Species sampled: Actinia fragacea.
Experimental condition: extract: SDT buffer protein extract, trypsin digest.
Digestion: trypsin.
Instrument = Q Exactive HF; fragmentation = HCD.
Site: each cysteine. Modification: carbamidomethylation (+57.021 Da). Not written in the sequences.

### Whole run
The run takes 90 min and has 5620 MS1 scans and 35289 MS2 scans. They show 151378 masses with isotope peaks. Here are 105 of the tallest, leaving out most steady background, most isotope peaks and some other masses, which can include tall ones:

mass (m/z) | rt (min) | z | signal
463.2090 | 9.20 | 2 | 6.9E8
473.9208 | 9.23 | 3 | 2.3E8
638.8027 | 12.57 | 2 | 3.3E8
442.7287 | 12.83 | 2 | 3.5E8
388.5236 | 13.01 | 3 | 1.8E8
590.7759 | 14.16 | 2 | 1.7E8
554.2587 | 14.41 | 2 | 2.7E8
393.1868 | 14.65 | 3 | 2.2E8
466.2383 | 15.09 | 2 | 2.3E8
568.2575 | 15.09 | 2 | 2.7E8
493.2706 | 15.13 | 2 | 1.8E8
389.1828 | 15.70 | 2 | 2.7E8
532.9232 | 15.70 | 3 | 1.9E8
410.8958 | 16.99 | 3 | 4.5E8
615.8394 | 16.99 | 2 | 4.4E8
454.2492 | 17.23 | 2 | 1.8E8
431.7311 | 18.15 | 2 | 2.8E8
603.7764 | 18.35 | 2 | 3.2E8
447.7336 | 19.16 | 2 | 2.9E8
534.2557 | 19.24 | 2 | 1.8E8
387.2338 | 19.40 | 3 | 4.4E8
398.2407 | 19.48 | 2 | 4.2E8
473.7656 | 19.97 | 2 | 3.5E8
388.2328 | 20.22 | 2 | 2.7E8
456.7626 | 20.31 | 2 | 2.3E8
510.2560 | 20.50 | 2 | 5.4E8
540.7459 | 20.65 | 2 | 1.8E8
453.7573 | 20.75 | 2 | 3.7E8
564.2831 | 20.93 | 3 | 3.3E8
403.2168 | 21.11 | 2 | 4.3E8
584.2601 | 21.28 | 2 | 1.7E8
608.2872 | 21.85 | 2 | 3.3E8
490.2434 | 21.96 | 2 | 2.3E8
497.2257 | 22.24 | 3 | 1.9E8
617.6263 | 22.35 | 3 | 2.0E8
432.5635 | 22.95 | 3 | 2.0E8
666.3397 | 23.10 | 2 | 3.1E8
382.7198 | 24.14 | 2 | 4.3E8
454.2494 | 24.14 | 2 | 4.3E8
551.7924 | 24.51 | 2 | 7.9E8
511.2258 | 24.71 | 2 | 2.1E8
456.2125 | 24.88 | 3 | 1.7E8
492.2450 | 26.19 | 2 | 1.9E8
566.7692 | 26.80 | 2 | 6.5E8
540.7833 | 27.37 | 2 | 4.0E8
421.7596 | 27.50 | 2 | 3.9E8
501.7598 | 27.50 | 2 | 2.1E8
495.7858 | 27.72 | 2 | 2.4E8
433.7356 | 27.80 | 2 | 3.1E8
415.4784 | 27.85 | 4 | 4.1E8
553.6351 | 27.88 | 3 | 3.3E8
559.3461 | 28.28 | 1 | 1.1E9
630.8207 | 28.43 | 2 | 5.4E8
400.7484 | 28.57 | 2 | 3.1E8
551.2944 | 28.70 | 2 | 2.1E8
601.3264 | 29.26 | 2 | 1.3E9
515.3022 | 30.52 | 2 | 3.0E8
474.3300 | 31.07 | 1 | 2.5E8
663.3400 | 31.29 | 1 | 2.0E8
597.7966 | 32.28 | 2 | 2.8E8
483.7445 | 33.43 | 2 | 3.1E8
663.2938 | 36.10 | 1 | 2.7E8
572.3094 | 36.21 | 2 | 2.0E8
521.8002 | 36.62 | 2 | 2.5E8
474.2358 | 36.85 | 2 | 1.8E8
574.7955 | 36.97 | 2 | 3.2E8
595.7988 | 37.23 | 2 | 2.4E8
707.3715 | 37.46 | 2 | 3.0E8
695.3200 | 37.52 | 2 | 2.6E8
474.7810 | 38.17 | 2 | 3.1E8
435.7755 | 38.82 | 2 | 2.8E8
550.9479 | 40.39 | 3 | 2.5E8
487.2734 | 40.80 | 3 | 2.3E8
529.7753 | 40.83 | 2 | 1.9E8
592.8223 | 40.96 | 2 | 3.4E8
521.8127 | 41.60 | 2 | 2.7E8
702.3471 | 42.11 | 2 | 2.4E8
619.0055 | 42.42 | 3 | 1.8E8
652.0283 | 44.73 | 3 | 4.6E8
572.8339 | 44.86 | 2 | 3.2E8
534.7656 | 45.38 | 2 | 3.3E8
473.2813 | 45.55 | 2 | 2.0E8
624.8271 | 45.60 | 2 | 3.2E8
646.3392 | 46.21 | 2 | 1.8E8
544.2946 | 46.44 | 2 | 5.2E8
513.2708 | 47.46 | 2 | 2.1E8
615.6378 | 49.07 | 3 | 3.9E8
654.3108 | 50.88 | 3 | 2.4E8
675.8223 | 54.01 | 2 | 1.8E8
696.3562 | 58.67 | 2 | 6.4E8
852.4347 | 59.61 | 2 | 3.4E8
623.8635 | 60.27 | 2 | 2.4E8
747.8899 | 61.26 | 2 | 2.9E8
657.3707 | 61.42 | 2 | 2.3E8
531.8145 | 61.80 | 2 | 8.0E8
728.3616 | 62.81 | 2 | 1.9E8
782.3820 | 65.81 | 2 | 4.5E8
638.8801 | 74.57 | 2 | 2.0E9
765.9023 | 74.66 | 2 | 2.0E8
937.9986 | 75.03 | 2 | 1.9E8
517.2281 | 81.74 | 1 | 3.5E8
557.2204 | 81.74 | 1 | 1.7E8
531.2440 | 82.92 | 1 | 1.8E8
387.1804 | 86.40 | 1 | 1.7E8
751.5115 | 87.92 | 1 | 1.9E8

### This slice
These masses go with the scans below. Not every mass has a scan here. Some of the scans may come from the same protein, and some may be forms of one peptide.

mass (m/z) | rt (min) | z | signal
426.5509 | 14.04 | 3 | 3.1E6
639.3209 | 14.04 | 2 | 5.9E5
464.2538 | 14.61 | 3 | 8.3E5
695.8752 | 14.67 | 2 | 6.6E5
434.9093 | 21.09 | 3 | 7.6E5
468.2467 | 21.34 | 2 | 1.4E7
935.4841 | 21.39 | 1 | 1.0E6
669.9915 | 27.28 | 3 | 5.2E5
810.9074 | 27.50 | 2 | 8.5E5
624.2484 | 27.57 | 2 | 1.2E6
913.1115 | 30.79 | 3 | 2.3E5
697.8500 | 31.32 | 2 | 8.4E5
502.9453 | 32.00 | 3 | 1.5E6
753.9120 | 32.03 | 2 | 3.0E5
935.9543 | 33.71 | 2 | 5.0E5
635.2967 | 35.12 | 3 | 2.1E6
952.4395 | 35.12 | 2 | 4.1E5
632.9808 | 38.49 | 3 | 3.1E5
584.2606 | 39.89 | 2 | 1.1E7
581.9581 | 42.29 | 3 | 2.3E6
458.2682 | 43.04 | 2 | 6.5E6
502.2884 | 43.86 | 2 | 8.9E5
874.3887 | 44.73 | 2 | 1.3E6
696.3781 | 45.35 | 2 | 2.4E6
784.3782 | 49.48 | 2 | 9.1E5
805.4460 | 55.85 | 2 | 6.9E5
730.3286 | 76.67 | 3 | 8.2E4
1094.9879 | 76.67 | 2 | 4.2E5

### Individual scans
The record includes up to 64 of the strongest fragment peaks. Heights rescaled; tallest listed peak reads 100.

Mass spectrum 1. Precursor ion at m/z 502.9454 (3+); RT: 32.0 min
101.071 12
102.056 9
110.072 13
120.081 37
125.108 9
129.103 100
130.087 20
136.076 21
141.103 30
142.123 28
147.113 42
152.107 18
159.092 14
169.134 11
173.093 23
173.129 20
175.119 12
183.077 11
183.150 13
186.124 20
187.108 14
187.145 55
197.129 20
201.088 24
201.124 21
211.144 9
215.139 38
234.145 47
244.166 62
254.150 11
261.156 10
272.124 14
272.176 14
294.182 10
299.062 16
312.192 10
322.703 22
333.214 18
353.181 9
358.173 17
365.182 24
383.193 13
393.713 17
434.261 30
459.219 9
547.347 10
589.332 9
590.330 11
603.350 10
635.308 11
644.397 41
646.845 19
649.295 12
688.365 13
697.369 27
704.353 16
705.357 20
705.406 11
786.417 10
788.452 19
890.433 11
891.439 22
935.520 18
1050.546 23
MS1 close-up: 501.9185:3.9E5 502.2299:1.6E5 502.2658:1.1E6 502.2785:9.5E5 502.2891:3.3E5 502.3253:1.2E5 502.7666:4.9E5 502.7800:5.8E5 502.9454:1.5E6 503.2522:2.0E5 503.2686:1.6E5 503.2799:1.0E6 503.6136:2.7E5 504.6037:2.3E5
Top candidate: LTGGKDFGSPLTVSK
How sure: 99%
From: PDZ and LIM domain protein 5-like isoform X2 (LOC116308055, A0A6P8J3P7, Actinia tenebrosa)
Fragment assignments:
  129.10 y1-H2O+
  244.17 a3+
  187.15 a2+
  234.15 y2+
  147.11 y1+
  644.40 y6+
  215.14 b2+
  120.08 immonium F
  434.26 y4+
  697.37 y14++
  1050.55 y10+
  322.70 y6++
  201.12 internal TV
  197.13 b2-H2O+
  173.13 internal TV-CO
  130.09 y1-NH3+
  186.12 internal GK
  788.45 y8+
  646.85 y13++
  333.21 y3+
  935.52 y9+
  358.17 internal GGKD
  187.11 internal VS
  688.37 y14-H2O++
  183.15 internal PL-CO
  254.15 b3-H2O+
  547.35 y5+
  294.18 internal PLT-H2O
  312.19 internal PLT
  211.14 internal PL

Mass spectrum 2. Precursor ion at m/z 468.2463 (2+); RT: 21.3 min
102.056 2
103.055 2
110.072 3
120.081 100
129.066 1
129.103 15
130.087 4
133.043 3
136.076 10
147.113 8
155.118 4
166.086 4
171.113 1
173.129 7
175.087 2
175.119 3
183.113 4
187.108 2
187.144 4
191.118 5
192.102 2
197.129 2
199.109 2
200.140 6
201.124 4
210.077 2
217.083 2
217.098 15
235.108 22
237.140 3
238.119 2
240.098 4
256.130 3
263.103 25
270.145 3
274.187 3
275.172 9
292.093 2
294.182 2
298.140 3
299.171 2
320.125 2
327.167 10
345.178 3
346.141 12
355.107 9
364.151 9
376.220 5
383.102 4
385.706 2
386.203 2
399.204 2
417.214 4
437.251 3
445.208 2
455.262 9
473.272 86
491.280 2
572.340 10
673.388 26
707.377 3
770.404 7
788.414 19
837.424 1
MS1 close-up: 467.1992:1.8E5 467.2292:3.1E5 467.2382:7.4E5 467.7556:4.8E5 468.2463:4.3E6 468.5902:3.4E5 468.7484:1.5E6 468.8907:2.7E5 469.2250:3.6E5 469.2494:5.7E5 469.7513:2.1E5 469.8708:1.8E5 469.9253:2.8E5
Top candidate: FDTVPTGAK
How sure: 99%
From: Carbonic anhydrase (LOC116293598, A0A6P8HPC0, Actinia tenebrosa)
Fragment assignments:
  120.08 immonium F
  473.27 y5+
  673.39 y7+
  263.10 b2+
  235.11 a2+
  788.41 y8+
  129.10 y1-H2O+
  346.14 b3-H2O+
  327.17 internal PTGA
  572.34 y6+
  275.17 y3+
  364.15 b3+
  455.26 y5-H2O+
  147.11 y1+
  770.40 y8-H2O+
  200.14 y2-H2O+
  376.22 y4+
  130.09 y1-NH3+
  201.12 y2-NH3+
  256.13 internal PTG
  237.14 y5++
  199.11 internal PT
  197.13 internal VP
  217.08 internal DT
  385.71 y8-H2O++
  445.21 b4-H2O+
  238.12 internal PTG-H2O
  129.07 internal GA
  171.11 internal PT-CO

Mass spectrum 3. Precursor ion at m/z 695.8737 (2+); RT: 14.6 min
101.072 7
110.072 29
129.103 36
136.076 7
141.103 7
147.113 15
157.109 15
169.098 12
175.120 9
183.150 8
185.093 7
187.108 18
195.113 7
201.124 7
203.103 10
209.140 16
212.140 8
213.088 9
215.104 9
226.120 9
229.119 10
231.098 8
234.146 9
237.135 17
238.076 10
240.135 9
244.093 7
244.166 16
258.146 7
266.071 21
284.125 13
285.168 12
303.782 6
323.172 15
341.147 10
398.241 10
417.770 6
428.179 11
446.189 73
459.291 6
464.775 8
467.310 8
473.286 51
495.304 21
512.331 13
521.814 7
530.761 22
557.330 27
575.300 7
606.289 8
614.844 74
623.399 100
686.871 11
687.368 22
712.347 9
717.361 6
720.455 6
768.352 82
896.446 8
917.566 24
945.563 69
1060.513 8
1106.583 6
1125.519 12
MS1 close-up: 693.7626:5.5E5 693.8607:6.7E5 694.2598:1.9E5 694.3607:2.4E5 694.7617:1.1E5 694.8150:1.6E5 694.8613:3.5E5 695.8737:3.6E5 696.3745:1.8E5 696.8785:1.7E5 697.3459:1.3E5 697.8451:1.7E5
Top candidate: RQPIKPPQPADGS
How sure: 99%
From: PDZ and LIM domain protein 5-like isoform X2 (LOC116308055, A0A6P8J3P7, Actinia tenebrosa)
Fragment assignments:
  623.40 b5+
  768.35 y8+
  614.84 b11++
  446.19 y5+
  945.56 b8+
  473.29 b8++
  557.33 b10++
  917.57 a8+
  687.37 precursor-NH3++
  495.30 b4+
  323.17 internal PPQ
  284.13 internal PAD
  285.17 b2+
  169.10 internal PA
  686.87 precursor-H2O++
  428.18 y5-H2O+
  341.15 internal PADG
  226.12 internal QP
  464.78 b8-NH3++
  896.45 y9+
  467.31 a4+
  606.29 internal PPQPAD
  101.07 immonium Q
  521.81 b9++
  244.09 internal ADG
  195.11 internal PP
  141.10 internal PA-CO
  1106.58 y11+
  720.46 b6+

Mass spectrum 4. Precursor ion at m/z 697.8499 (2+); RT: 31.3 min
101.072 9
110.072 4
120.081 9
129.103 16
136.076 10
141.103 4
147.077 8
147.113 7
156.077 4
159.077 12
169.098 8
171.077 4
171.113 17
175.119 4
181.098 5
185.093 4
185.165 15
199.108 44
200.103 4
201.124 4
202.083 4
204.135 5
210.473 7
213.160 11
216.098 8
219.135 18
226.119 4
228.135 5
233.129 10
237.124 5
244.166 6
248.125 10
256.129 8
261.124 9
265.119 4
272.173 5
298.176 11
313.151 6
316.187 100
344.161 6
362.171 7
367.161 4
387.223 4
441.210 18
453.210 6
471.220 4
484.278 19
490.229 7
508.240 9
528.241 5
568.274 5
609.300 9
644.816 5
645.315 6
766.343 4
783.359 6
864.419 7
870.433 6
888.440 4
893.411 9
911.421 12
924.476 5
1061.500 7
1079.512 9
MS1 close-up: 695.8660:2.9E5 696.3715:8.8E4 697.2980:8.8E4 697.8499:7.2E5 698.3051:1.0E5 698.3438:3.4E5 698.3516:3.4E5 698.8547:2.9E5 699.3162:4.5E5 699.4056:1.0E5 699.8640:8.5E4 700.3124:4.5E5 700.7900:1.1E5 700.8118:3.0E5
Top candidate: QSPASPSGAQPAPTV
How sure: 99%
From: PDZ and LIM domain protein 5-like isoform X2 (LOC116308055, A0A6P8J3P7, Actinia tenebrosa)
Fragment assignments:
  316.19 y3+
  199.11 internal PT
  484.28 y5+
  441.21 internal PSGAQ
  219.14 y2+
  171.11 internal PT-CO
  911.42 b10+
  159.08 internal AS
  298.18 y3-H2O+
  101.07 a1+
  1079.51 b12+
  893.41 b10-H2O+
  169.10 internal PA
  216.10 b2+
  256.13 internal SPA
  1061.50 b12-H2O+
  453.21 b5-H2O+
  783.36 b9+
  313.15 b3+
  568.27 b6+
  181.10 internal PT-H2O
  924.48 y10+
  471.22 b5+
  367.16 b4-NH3+
  226.12 internal QP
  141.10 internal PA-CO
  200.10 internal AQ
  185.09 internal SP
  766.34 b9-NH3+
  201.12 y2-H2O+
  387.22 y4+

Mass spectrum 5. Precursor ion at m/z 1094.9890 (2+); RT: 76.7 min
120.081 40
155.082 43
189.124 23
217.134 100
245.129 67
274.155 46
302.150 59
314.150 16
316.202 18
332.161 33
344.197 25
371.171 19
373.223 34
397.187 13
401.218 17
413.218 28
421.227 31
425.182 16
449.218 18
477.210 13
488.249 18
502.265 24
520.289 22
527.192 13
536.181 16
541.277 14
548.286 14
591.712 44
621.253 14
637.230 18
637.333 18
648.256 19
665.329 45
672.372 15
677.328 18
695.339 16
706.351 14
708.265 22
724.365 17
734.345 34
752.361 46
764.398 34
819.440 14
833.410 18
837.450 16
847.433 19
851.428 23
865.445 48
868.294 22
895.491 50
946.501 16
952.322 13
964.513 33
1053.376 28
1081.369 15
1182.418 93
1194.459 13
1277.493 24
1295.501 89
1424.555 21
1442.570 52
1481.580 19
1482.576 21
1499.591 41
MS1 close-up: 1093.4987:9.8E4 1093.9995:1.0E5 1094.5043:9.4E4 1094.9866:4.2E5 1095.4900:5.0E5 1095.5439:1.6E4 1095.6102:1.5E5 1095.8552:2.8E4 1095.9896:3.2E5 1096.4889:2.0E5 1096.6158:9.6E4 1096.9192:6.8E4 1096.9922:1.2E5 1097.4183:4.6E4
Top candidate: TPYCDACGQEIFGPFVSAIG
How sure: 90%
From: PDZ and LIM domain protein 5-like isoform X2 (LOC116308055, A0A6P8J3P7, Actinia tenebrosa)
Fragment assignments:
  1182.42 b10+
  1295.50 b11+
  302.15 internal FGP
  1442.57 b12+
  1499.59 b13+
  120.08 immonium F
  1053.38 b9+
  344.20 internal PFV
  502.27 internal PFVSA
  1277.49 b11-H2O+
  189.12 y2+
  708.27 b6+
  868.29 b7+
  1424.56 b12-H2O+
  1482.58 b13-NH3+
  1481.58 b13-H2O+
  637.23 b5+
  449.22 internal FGPF
  401.22 internal GPFV
  536.18 internal PYCD
  672.37 y7-H2O+

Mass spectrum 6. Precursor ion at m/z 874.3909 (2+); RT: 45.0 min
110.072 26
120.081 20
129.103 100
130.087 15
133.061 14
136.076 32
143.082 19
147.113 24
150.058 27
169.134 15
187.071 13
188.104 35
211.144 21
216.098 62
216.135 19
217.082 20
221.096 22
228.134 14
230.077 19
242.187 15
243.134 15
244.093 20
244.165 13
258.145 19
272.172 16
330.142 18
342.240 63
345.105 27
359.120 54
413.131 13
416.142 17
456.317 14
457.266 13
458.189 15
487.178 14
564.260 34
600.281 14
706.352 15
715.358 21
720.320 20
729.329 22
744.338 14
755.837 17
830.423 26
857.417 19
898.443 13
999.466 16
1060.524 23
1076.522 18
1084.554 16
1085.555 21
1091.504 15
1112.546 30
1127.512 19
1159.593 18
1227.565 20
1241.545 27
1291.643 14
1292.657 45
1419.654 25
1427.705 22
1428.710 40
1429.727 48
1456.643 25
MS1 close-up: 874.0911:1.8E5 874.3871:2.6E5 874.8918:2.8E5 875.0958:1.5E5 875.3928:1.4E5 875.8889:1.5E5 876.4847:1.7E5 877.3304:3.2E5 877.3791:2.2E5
Top candidate: NTGGPPGRDFIDNDAAM
How sure: 99%
From: PDZ and LIM domain protein 5-like isoform X2 (LOC116308055, A0A6P8J3P7, Actinia tenebrosa)
Fragment assignments:
  216.10 b2+
  188.10 a2+
  1112.55 b11+
  345.11 internal DND
  150.06 y1+
  1456.64 b14+
  221.10 y2+
  729.33 y14-H2O++
  1085.56 a11+ iso1
  1227.57 b12+
  120.08 immonium F
  720.32 b14-NH3++
  330.14 b4+
  755.84 b15-NH3++
  416.14 internal DNDA
  999.47 b10+
  1084.55 a11+
  458.19 internal IDND

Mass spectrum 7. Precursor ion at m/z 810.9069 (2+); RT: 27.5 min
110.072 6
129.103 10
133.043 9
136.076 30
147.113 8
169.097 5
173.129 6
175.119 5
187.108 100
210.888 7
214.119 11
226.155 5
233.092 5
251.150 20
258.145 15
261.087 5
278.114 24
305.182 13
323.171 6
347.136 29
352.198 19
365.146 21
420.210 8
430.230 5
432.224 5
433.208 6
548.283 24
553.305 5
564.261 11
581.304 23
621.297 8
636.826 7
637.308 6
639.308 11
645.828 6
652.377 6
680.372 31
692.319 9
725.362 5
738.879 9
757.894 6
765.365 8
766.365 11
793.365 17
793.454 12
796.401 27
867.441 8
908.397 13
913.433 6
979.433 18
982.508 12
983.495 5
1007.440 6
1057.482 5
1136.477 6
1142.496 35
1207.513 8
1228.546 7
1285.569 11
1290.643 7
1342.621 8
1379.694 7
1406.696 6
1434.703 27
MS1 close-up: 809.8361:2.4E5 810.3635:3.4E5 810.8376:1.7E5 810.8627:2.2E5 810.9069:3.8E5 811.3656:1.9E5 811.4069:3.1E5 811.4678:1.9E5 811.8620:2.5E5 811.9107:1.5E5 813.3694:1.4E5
Top candidate: SGPPQTAPKPSSPMAPA
How sure: 80%
From: PDZ and LIM domain protein 5-like isoform X2 (LOC116308055, A0A6P8J3P7, Actinia tenebrosa), if the peptide is right
Fragment assignments:
  187.11 y2+
  1434.70 b15+
  258.15 y3+
  982.51 y10+
  214.12 a3+
  639.31 b7+
  738.88 y15++
  867.44 y9-H2O+
  621.30 b7-H2O+
  1379.69 y14+
  323.17 internal PPQ
  169.10 y2-H2O+

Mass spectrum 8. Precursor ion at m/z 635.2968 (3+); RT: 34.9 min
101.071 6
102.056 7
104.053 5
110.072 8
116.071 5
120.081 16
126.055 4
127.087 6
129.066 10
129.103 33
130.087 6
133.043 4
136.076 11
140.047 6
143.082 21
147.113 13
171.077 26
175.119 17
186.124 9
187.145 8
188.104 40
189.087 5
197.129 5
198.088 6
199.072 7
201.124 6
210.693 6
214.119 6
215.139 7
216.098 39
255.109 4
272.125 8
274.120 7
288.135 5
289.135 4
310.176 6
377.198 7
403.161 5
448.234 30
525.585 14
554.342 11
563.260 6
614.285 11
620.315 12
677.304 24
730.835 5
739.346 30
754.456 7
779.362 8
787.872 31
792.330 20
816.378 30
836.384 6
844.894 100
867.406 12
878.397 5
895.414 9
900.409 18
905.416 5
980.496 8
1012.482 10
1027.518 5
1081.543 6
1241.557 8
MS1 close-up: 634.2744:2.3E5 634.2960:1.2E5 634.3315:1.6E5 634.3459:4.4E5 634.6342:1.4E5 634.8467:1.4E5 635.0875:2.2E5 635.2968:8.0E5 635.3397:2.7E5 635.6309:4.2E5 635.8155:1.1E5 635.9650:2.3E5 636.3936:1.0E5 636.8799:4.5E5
Top candidate: NTGGPPGRDFIDNDAAMR
How sure: 99%
From: PDZ and LIM domain protein 5-like isoform X2 (LOC116308055, A0A6P8J3P7, Actinia tenebrosa)
Fragment assignments:
  844.89 y16++
  188.10 a2+
  216.10 b2+
  787.87 y14++
  739.35 y13++
  448.23 y4+
  816.38 y15++
  677.30 y6+
  143.08 internal AA
  792.33 y7+
  175.12 y1+
  120.08 immonium F
  895.41 y17++
  779.36 y14-NH3++
  199.07 b2-NH3+
  274.12 internal AAM
  377.20 y3+
  563.26 y5+
  198.09 b2-H2O+
  836.38 y16-NH3++
  730.84 y13-NH3++
  905.42 y8+
  104.05 immonium M
  255.11 b3-H2O+
  289.14 y2-NH3+

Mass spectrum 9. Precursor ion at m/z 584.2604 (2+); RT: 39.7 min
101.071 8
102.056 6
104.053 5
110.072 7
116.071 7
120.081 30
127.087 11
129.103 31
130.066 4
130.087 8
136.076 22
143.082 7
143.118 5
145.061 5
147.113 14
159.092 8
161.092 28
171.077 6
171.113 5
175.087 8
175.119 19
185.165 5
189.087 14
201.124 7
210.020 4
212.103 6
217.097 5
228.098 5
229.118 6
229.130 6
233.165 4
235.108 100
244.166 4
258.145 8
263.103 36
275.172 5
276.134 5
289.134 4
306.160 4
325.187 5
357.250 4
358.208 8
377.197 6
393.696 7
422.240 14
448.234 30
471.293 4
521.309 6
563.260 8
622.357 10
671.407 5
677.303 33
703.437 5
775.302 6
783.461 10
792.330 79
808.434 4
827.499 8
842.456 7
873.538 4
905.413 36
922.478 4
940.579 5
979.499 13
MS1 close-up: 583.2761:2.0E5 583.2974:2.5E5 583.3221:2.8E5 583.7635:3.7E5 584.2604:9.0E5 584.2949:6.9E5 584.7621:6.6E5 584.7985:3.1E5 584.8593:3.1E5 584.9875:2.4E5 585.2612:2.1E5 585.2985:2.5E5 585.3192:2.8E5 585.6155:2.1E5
Relative to scan 8, this peptide measures about 736.36 Da lighter. Recurring here: scan 8's y1+, y3+, y4+, y5+, y6+, y7+ and y8+.
Top candidate: DFIDNDAAMR
How sure: 99%
From: PDZ and LIM domain protein 5-like isoform X2 (LOC116308055, A0A6P8J3P7, Actinia tenebrosa)
Fragment assignments:
  235.11 a2+
  792.33 y7+
  263.10 b2+
  905.41 y8+
  677.30 y6+
  120.08 immonium F
  448.23 y4+
  175.12 y1+
  563.26 y5+
  201.12 internal ID-CO
  143.08 internal AA
  377.20 y3+
  775.30 y7-NH3+
  229.12 internal ID
  104.05 immonium M
  289.13 y2-NH3+
  306.16 y2+
Likely co-fragmented peptide: TSGGGWTVFQK, charge 2, m/z 584.30; its peaks: y1+ 147.11, b2+ 189.09, y2+ 275.17, y3+ 422.24, y4+ 521.31, y5+ 622.36, y6+ 808.43, y8+ 922.48, y9+ 979.50

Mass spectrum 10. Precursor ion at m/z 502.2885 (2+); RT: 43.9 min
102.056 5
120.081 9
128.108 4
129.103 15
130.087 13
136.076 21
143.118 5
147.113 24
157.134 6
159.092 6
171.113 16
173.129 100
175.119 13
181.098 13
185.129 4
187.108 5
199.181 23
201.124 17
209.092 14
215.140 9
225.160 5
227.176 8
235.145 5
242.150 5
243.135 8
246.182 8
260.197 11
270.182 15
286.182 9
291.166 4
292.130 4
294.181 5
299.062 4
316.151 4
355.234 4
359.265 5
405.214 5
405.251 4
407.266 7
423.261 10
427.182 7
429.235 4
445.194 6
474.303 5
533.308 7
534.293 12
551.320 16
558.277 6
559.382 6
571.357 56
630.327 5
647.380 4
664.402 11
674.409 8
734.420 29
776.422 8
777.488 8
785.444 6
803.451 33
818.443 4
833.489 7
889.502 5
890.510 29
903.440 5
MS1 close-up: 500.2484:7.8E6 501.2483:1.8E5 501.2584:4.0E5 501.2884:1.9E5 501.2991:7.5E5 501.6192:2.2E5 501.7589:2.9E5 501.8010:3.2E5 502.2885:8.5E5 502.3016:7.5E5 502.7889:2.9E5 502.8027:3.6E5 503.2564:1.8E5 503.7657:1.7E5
Top candidate: SIEDSLLVK
How sure: 99%
From: Adenylate kinase (LOC116301898, A0A6P8IJK9, Actinia tenebrosa)
Fragment assignments:
  173.13 a2+
  803.45 y7+
  147.11 y1+
  201.12 b2+
  129.10 y1-H2O+
  130.09 y1-NH3+
  246.18 y2+
  674.41 y6+
  427.18 b4-H2O+
  559.38 y5+
  785.44 y7-H2O+
  445.19 b4+
  359.27 y3+
  102.06 immonium E
  316.15 internal DSL
  429.24 internal DSLL

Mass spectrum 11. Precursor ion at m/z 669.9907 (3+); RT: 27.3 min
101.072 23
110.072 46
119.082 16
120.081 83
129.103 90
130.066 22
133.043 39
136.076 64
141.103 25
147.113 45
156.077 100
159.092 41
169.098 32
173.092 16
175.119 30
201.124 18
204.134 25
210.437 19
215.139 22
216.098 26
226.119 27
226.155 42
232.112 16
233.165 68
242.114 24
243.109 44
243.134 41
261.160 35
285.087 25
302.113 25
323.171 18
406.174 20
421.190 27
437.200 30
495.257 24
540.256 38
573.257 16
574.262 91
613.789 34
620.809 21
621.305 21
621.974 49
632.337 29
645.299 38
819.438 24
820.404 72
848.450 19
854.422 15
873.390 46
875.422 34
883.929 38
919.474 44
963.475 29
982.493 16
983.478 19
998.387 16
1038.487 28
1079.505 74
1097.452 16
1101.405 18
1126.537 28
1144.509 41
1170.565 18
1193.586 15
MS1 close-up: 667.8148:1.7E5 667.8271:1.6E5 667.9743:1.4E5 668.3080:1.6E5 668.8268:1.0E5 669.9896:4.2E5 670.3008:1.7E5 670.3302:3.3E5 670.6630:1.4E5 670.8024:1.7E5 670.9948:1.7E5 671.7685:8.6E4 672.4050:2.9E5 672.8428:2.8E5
Top candidate: SGPPQTAPKPSSPMAPAYSH
How sure: 90%
From: PDZ and LIM domain protein 5-like isoform X2 (LOC116308055, A0A6P8J3P7, Actinia tenebrosa)
Fragment assignments:
  156.08 y1+
  574.26 y5+
  136.08 immonium Y
  621.97 y18+++
  110.07 immonium H
  873.39 y8+
  243.11 y2+
  1144.51 y11+
  883.93 y17++
  645.30 y6+
  875.42 y17-NH3++
  437.20 y8++
  242.11 b3+
  495.26 internal PPQTA
  101.07 immonium Q
  621.31 b7-H2O+
  406.17 y3+
  323.17 internal PPQ

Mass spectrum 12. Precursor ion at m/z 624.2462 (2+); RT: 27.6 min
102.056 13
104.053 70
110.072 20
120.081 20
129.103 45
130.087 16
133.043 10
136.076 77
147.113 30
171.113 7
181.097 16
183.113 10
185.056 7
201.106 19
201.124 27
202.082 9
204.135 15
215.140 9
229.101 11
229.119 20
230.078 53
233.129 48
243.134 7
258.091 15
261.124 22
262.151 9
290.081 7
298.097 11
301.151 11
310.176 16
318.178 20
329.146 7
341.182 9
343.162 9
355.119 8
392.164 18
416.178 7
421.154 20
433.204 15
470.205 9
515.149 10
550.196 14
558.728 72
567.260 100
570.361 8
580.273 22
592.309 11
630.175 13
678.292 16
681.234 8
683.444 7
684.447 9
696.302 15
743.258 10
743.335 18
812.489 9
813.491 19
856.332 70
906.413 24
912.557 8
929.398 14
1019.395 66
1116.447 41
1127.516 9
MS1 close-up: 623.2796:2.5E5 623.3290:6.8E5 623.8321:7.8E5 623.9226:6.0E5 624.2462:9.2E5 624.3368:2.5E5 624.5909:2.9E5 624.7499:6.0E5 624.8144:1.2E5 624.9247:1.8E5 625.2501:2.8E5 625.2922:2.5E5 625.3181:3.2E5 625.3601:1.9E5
Top candidate: MPYCEPCYK
How sure: 90%
From: PDZ and LIM domain protein 5-like isoform X2 (LOC116308055, A0A6P8J3P7, Actinia tenebrosa)
Fragment assignments:
  567.26 y4+
  136.08 immonium Y
  558.73 y8++
  104.05 immonium M
  856.33 y6+
  1019.40 y7+
  233.13 internal PY-CO
  129.10 y1-H2O+
  1116.45 y8+
  147.11 y1+
  261.12 internal PY
  421.15 internal PYC
  201.11 a2+
  392.16 b3+
  678.29 y5-H2O+
  310.18 y2+
  130.09 y1-NH3+
  258.09 internal PC
  696.30 y5+
  550.20 internal PYCE
  102.06 immonium E
  229.10 b2+
  133.04 immonium C(cam)
  470.21 y3+
  681.23 b5+
  290.08 internal CE

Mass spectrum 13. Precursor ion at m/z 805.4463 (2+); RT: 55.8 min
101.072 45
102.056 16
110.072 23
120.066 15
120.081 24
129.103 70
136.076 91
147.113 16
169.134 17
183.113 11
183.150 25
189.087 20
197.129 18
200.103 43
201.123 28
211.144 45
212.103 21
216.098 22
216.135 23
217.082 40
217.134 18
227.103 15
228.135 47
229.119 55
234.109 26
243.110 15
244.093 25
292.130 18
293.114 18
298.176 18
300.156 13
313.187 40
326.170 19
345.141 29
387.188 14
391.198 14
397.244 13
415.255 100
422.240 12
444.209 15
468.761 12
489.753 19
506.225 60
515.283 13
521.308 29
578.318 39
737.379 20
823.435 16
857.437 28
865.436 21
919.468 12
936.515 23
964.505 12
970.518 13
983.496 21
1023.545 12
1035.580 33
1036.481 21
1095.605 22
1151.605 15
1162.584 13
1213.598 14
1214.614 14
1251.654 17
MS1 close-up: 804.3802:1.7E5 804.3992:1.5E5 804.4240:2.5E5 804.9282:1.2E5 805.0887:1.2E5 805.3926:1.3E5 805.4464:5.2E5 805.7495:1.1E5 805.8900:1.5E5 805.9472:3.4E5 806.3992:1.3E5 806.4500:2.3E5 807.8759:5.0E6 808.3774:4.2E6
Top candidate: IDASKPPNLVTDQVL
How sure: 99%
From: Adenylate kinase (LOC116301898, A0A6P8IJK9, Actinia tenebrosa)
Fragment assignments:
  229.12 b2+
  101.07 immonium Q
  1035.58 b10+
  201.12 a2+
  936.52 b9+
  1095.61 y10+
  1251.65 b12+
  823.44 b8+
  387.19 b4+
  515.28 b5+
  300.16 b3+
  468.76 b9++

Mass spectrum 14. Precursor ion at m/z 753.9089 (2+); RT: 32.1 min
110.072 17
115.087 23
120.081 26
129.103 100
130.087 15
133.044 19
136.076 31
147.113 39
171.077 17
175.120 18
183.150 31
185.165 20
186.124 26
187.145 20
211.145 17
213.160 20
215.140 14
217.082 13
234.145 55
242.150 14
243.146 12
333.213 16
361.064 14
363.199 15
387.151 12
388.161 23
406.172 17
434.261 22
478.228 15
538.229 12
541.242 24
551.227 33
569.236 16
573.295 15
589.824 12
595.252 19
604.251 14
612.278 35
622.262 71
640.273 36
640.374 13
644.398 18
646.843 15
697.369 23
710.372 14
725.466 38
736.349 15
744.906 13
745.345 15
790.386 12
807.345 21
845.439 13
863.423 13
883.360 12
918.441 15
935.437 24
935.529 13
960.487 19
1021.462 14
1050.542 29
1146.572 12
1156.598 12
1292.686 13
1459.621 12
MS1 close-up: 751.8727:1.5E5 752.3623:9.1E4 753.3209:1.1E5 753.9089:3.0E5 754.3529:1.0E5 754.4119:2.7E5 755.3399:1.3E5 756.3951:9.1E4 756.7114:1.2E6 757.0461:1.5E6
The same neutral mass as scan 1, at another charge and at about the same time. The peaks in common include that scan's y2+, y3+, y4+, y6+, y9+, y10+, y13++ and y14++.
Top candidate: LTGGKDFGSPLTVSK
How sure: 90%
From: PDZ and LIM domain protein 5-like isoform X2 (LOC116308055, A0A6P8J3P7, Actinia tenebrosa)
Fragment assignments:
  129.10 y1-H2O+
  234.15 y2+
  147.11 y1+
  1050.54 y10+
  120.08 immonium F
  697.37 y14++
  434.26 y4+
  187.15 a2+
  960.49 b10+
  644.40 y6+
  333.21 y3+
  646.84 y13++
  130.09 y1-NH3+
  215.14 b2+
  863.42 b9+
  1292.69 y13+
  935.53 y9+
  744.91 precursor-H2O++
  243.15 internal GGK
  1156.60 b12-H2O+
  589.82 y11++

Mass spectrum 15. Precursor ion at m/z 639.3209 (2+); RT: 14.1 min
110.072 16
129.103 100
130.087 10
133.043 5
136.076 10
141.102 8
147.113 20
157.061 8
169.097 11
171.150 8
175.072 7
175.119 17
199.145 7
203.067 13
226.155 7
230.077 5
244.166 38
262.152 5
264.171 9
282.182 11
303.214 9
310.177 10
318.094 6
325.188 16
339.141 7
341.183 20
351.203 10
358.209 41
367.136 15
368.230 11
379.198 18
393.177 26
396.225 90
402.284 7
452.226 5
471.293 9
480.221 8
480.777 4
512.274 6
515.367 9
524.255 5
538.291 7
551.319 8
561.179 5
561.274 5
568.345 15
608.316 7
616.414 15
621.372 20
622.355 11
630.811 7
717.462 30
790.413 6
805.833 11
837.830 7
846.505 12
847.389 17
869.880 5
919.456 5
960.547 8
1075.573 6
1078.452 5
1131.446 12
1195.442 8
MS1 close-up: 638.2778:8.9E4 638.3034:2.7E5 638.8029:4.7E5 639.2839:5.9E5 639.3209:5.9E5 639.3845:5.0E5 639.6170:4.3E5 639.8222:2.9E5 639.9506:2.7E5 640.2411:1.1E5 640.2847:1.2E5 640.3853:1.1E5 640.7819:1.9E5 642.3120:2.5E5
Top candidate: SDDNETTLVKR
How sure: 99%
From: Adenylate kinase (LOC116301898, A0A6P8IJK9, Actinia tenebrosa)
Fragment assignments:
  717.46 y6+
  175.12 y1+
  616.41 y5+
  203.07 b2+
  846.51 y7+
  303.21 y2+
  515.37 y4+
  960.55 y8+
  175.07 a2+
  402.28 y3+
  630.81 precursor-NH3++
  538.29 y9++
  1075.57 y9+
  318.09 b3+
  561.18 b5+
  480.78 y8++

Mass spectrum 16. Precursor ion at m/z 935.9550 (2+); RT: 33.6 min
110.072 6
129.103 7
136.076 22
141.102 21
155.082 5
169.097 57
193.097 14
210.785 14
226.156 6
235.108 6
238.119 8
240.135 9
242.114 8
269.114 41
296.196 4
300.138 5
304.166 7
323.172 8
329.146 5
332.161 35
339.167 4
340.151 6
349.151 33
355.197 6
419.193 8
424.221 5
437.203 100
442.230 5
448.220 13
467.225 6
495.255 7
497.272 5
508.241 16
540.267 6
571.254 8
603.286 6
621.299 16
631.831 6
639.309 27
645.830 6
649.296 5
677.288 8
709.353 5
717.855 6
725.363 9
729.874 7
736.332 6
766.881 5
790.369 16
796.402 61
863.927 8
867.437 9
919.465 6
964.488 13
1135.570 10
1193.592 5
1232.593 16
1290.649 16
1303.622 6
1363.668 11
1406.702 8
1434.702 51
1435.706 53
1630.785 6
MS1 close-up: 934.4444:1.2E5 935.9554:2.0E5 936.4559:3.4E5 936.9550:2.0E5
Relative to scan 11, the neutral mass is about 137.05 Da lighter. The peaks in common include scan 11's b3+. Shifted by that mass: that scan's y3+ to 269.11 (y2+ here), y5+ to 437.20 (y4+ here), y6+ to 508.24 (y5+ here), y8+ to 736.33 (y7+ here).
Top candidate: SGPPQTAPKPSSPMAPAYS
How sure: 99%
From: PDZ and LIM domain protein 5-like isoform X2 (LOC116308055, A0A6P8J3P7, Actinia tenebrosa)
Fragment assignments:
  437.20 y4+
  169.10 internal AP
  1435.71 b15+ iso1
  1434.70 b15+
  269.11 y2+
  332.16 internal PAY
  639.31 b7+
  136.08 immonium Y
  141.10 internal AP-CO
  508.24 y5+
  621.30 b7-H2O+
  1232.59 y12+
  1363.67 b14+
  1135.57 b12+
  240.14 internal APA
  1406.70 a15+
  419.19 y4-H2O+
  863.93 y17++
  571.25 internal PSSPMA
  242.11 b3+
  323.17 internal PPQ
  495.26 internal PPQTA
  235.11 internal AY
  467.23 b5+
  226.16 internal PK
  340.15 y3+
  1303.62 y13+
  717.86 b15++
  736.33 y7+
  300.14 internal PMA
  155.08 internal GP
  766.88 y15++
  497.27 internal PKPSS
  424.22 b9-NH3++
  339.17 b4+

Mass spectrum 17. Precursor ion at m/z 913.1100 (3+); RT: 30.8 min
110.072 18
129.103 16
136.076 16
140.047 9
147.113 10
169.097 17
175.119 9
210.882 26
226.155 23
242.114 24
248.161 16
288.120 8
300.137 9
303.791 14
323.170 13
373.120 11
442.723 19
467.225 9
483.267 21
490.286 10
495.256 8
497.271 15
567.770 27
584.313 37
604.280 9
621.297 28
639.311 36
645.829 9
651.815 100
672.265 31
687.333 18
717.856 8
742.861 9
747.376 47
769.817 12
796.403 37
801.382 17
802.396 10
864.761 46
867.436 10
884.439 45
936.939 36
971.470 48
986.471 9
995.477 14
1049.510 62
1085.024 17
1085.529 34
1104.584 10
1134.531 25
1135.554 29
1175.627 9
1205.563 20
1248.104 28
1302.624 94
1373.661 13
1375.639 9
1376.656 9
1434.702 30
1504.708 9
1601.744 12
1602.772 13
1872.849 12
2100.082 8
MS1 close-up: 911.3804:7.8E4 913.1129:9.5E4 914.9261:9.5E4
Top candidate: SGPPQTAPKPSSPMAPAYSHYTGGPPR isolated at M+1
How sure: 90%
From: PDZ and LIM domain protein 5-like isoform X2 (LOC116308055, A0A6P8J3P7, Actinia tenebrosa)
Fragment assignments:
  651.82 y12++
  1302.62 y12+
  1049.51 y20++
  971.47 y9+
  747.38 y7+
  864.76 y25+++
  884.44 y8+
  584.31 y6+
  936.94 y18++
  639.31 b7+
  1085.53 y21++ iso1
  1434.70 b15+
  1248.10 y24++
  621.30 b7-H2O+
  567.77 y10++
  1134.53 y10+
  242.11 b3+
  226.16 internal PK
  483.27 y5+
  1205.56 y11+
  442.72 y8++
  687.33 y13++
  110.07 immonium H
  1085.02 y21++
  801.38 y15++
  169.10 internal AP
  136.08 immonium Y
  497.27 internal PKPSS
  995.48 b20++
  323.17 internal PPQ
  1373.66 y13+
  1601.74 y15+
  1872.85 y18+
  986.47 b20-H2O++
  300.14 internal PMA
  1504.71 y14+
  175.12 y1+
  467.23 b5+
  495.26 internal PPQTA
  717.86 b15++

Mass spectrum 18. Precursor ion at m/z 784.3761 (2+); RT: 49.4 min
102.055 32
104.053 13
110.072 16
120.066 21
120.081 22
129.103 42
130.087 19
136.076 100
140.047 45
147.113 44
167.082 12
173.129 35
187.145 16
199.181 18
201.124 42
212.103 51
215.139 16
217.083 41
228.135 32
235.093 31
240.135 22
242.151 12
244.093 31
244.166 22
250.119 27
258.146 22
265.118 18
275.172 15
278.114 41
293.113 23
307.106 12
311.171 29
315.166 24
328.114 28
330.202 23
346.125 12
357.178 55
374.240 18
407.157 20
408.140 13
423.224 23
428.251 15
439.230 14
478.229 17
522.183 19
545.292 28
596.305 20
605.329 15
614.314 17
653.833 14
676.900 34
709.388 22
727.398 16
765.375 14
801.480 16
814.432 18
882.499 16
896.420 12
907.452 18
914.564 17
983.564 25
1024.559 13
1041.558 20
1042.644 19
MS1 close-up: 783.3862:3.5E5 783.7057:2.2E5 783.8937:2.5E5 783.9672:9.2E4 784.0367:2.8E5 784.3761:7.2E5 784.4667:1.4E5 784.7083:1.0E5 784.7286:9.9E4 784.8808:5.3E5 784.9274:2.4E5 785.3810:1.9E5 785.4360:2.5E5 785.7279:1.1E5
Top candidate: EKDQILSINYEDT
How sure: 99%
From: PDZ and LIM domain protein 5-like isoform X2 (LOC116308055, A0A6P8J3P7, Actinia tenebrosa)
Fragment assignments:
  136.08 immonium Y
  357.18 internal DQI
  217.08 y2-H2O+
  102.06 a1+
  235.09 y2+
  315.17 internal SIN
  240.14 b2-H2O+
  258.15 b2+
  709.39 b6-H2O+
  120.07 y1+
  596.31 b5-H2O+
  407.16 internal NYE
  1041.56 b9+
  522.18 internal NYED
  814.43 b7+
  478.23 internal SINY
  614.31 b5+
  727.40 b6+
  428.25 internal LSIN
  408.14 internal YED
  346.13 y3-H2O+

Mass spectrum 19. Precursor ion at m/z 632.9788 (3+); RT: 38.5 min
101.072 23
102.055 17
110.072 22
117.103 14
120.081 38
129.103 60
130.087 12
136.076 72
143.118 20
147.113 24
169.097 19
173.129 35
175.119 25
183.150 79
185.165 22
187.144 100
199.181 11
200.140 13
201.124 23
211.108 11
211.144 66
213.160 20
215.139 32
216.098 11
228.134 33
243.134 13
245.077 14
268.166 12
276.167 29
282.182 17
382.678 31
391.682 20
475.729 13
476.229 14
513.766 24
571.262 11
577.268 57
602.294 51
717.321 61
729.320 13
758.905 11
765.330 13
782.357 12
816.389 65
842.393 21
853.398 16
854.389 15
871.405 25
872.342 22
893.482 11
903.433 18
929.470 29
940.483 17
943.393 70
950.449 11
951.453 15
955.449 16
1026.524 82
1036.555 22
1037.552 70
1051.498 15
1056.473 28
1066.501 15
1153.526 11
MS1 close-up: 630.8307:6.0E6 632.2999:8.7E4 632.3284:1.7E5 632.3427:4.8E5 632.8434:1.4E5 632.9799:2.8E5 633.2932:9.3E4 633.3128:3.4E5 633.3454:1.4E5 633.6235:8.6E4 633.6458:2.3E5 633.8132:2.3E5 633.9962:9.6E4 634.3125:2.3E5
Top candidate: QAYHAQTAPLVDYYTR
How sure: 99%
From: Adenylate kinase (LOC116301898, A0A6P8IJK9, Actinia tenebrosa)
Fragment assignments:
  1026.52 y8+
  136.08 immonium Y
  816.39 y6+
  717.32 y5+
  602.29 y4+
  276.17 y2+
  929.47 y7+
  175.12 y1+
  871.41 b8+
  513.77 y8++
  101.07 a1+
  110.07 immonium H
  391.68 b7-H2O++
  282.18 internal APL
  853.40 b8-H2O+
  476.23 b9-H2O++ iso1
  475.73 b9-H2O++
  782.36 b7-H2O+
  950.45 b9-H2O+
  571.26 b5+

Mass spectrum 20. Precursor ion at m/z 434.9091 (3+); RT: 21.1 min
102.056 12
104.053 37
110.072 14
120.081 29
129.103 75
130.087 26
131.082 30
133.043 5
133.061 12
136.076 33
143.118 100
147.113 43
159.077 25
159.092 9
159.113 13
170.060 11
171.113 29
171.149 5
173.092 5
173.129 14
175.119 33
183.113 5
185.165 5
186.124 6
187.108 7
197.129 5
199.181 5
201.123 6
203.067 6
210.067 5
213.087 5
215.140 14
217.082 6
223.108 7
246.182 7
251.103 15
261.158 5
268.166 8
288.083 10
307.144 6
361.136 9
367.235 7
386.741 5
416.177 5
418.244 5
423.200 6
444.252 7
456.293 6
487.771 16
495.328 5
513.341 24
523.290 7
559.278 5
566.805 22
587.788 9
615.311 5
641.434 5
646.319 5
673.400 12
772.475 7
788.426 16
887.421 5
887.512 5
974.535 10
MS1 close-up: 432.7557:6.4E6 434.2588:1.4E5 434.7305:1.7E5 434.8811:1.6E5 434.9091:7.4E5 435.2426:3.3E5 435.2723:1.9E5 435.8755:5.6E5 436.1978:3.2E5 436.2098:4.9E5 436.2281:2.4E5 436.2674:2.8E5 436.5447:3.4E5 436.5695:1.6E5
Top candidate: AVSASDMKPVAVK
How sure: 99%
From: Alpha-1,4 glucan phosphorylase (LOC116296092, A0A6P8HU41, Actinia tenebrosa)
Fragment assignments:
  143.12 a2+
  129.10 y1-H2O+
  147.11 y1+
  104.05 immonium M
  131.08 internal SA-CO
  171.11 b2+
  130.09 y1-NH3+
  159.08 internal SA
  513.34 y5+
  566.81 y11++
  487.77 y9++
  159.11 y3++
  974.54 y9+
  361.14 internal SASD
  268.17 internal PVA
  772.48 y7+
  523.29 y10++
  444.25 y8++
  246.18 y2+
  187.11 internal VS
  367.24 internal PVAV
  203.07 internal SD
  887.51 y8+
  197.13 internal PV
  386.74 y7++
  641.43 y6+

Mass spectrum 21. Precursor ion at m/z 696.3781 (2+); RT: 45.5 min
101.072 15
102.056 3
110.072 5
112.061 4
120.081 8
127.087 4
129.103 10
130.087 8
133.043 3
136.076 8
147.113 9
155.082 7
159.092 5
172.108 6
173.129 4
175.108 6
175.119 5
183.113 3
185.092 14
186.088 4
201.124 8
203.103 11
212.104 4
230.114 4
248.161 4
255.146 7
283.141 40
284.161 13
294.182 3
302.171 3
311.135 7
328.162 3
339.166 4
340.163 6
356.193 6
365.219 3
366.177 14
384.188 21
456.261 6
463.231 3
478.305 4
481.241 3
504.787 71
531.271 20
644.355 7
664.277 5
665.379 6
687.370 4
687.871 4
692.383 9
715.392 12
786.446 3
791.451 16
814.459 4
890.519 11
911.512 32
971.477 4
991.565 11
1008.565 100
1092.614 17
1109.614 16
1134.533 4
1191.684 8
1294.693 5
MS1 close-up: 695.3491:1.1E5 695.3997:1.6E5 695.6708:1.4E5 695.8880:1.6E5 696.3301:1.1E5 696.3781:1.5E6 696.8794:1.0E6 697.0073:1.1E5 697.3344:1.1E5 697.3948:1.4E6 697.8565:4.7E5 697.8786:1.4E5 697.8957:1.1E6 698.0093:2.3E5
Top candidate: PGQTPPVALPGMAR
How sure: 99%
From: PDZ and LIM domain protein 5-like isoform X2 (LOC116308055, A0A6P8J3P7, Actinia tenebrosa)
Fragment assignments:
  1008.57 y10+
  504.79 y10++
  283.14 b3+
  911.51 y9+
  384.19 b4+
  531.27 y5+
  1109.61 y11+
  101.07 immonium Q
  366.18 b4-H2O+
  715.39 y7+
  155.08 b2+
  255.15 a3+
  644.36 y6+
  456.26 y9++
  356.19 a4+
  175.12 y1+
  1294.69 y13+
  212.10 internal QT-H2O
  687.87 precursor-H2O++ iso1
  478.31 internal PPVAL
  230.11 internal QT
  687.37 precursor-H2O++
  127.09 a2+
  186.09 internal GQ
  814.46 y8+
  463.23 b5-H2O+
  294.18 internal PPV
  481.24 b5+
  365.22 internal PPVA

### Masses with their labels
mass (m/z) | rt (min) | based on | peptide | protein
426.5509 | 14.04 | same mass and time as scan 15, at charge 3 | SDDNETTLVKR | Adenylate kinase (A0A6P8IJK9)
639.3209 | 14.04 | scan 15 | SDDNETTLVKR | Adenylate kinase (A0A6P8IJK9)
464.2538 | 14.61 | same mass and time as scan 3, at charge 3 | RQPIKPPQPADGS | PDZ and LIM domain protein 5-like isoform X2 (A0A6P8J3P7)
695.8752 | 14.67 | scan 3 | RQPIKPPQPADGS | PDZ and LIM domain protein 5-like isoform X2 (A0A6P8J3P7)
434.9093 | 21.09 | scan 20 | AVSASDMKPVAVK | Alpha-1,4 glucan phosphorylase (A0A6P8HU41)
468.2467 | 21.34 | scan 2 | FDTVPTGAK | Carbonic anhydrase (A0A6P8HPC0)
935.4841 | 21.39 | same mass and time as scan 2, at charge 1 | FDTVPTGAK | Carbonic anhydrase (A0A6P8HPC0)
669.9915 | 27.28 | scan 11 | SGPPQTAPKPSSPMAPAYSH | PDZ and LIM domain protein 5-like isoform X2 (A0A6P8J3P7)
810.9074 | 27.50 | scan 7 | SGPPQTAPKPSSPMAPA (uncertain) | PDZ and LIM domain protein 5-like isoform X2 (A0A6P8J3P7), if the peptide is right
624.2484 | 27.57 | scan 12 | MPYCEPCYK | PDZ and LIM domain protein 5-like isoform X2 (A0A6P8J3P7)
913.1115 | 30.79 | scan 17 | SGPPQTAPKPSSPMAPAYSHYTGGPPR isolated at M+1 | PDZ and LIM domain protein 5-like isoform X2 (A0A6P8J3P7)
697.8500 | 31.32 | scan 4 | QSPASPSGAQPAPTV | PDZ and LIM domain protein 5-like isoform X2 (A0A6P8J3P7)
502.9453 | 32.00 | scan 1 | LTGGKDFGSPLTVSK | PDZ and LIM domain protein 5-like isoform X2 (A0A6P8J3P7)
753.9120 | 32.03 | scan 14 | LTGGKDFGSPLTVSK | PDZ and LIM domain protein 5-like isoform X2 (A0A6P8J3P7)
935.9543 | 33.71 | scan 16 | SGPPQTAPKPSSPMAPAYS | PDZ and LIM domain protein 5-like isoform X2 (A0A6P8J3P7)
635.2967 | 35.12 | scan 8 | NTGGPPGRDFIDNDAAMR | PDZ and LIM domain protein 5-like isoform X2 (A0A6P8J3P7)
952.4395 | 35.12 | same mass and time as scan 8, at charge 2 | NTGGPPGRDFIDNDAAMR | PDZ and LIM domain protein 5-like isoform X2 (A0A6P8J3P7)
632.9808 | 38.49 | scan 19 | QAYHAQTAPLVDYYTR | Adenylate kinase (A0A6P8IJK9)
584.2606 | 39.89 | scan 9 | DFIDNDAAMR | PDZ and LIM domain protein 5-like isoform X2 (A0A6P8J3P7)
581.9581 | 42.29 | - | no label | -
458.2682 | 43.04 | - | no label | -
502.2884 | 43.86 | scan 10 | SIEDSLLVK | Adenylate kinase (A0A6P8IJK9)
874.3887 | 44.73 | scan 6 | NTGGPPGRDFIDNDAAM | PDZ and LIM domain protein 5-like isoform X2 (A0A6P8J3P7)
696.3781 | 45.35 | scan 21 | PGQTPPVALPGMAR | PDZ and LIM domain protein 5-like isoform X2 (A0A6P8J3P7)
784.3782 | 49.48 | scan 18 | EKDQILSINYEDT | PDZ and LIM domain protein 5-like isoform X2 (A0A6P8J3P7)
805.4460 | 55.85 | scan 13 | IDASKPPNLVTDQVL | Adenylate kinase (A0A6P8IJK9)
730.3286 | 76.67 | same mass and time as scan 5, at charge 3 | TPYCDACGQEIFGPFVSAIG | PDZ and LIM domain protein 5-like isoform X2 (A0A6P8J3P7)
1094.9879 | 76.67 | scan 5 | TPYCDACGQEIFGPFVSAIG | PDZ and LIM domain protein 5-like isoform X2 (A0A6P8J3P7)

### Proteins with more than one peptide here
- Scans 1, 3, 4, 5, 6, 8, 9, 11, 12, 14, 16, 17, 18 and 21: 13 peptides of PDZ and LIM domain protein 5-like isoform X2 (LOC116308055, A0A6P8J3P7, Actinia tenebrosa). These scans cover residues 22-36, 50-62, 130-144, 146-190, 333-346, 396-408, 410-429 and 516-524 of its 586 residues. Scan 7 may belong here too.
- Scans 10, 13, 15 and 19: 4 peptides of Adenylate kinase (LOC116301898, A0A6P8IJK9, Actinia tenebrosa). These scans cover residues 153-161, 200-210, 212-227 and 234-248 of its 263 residues.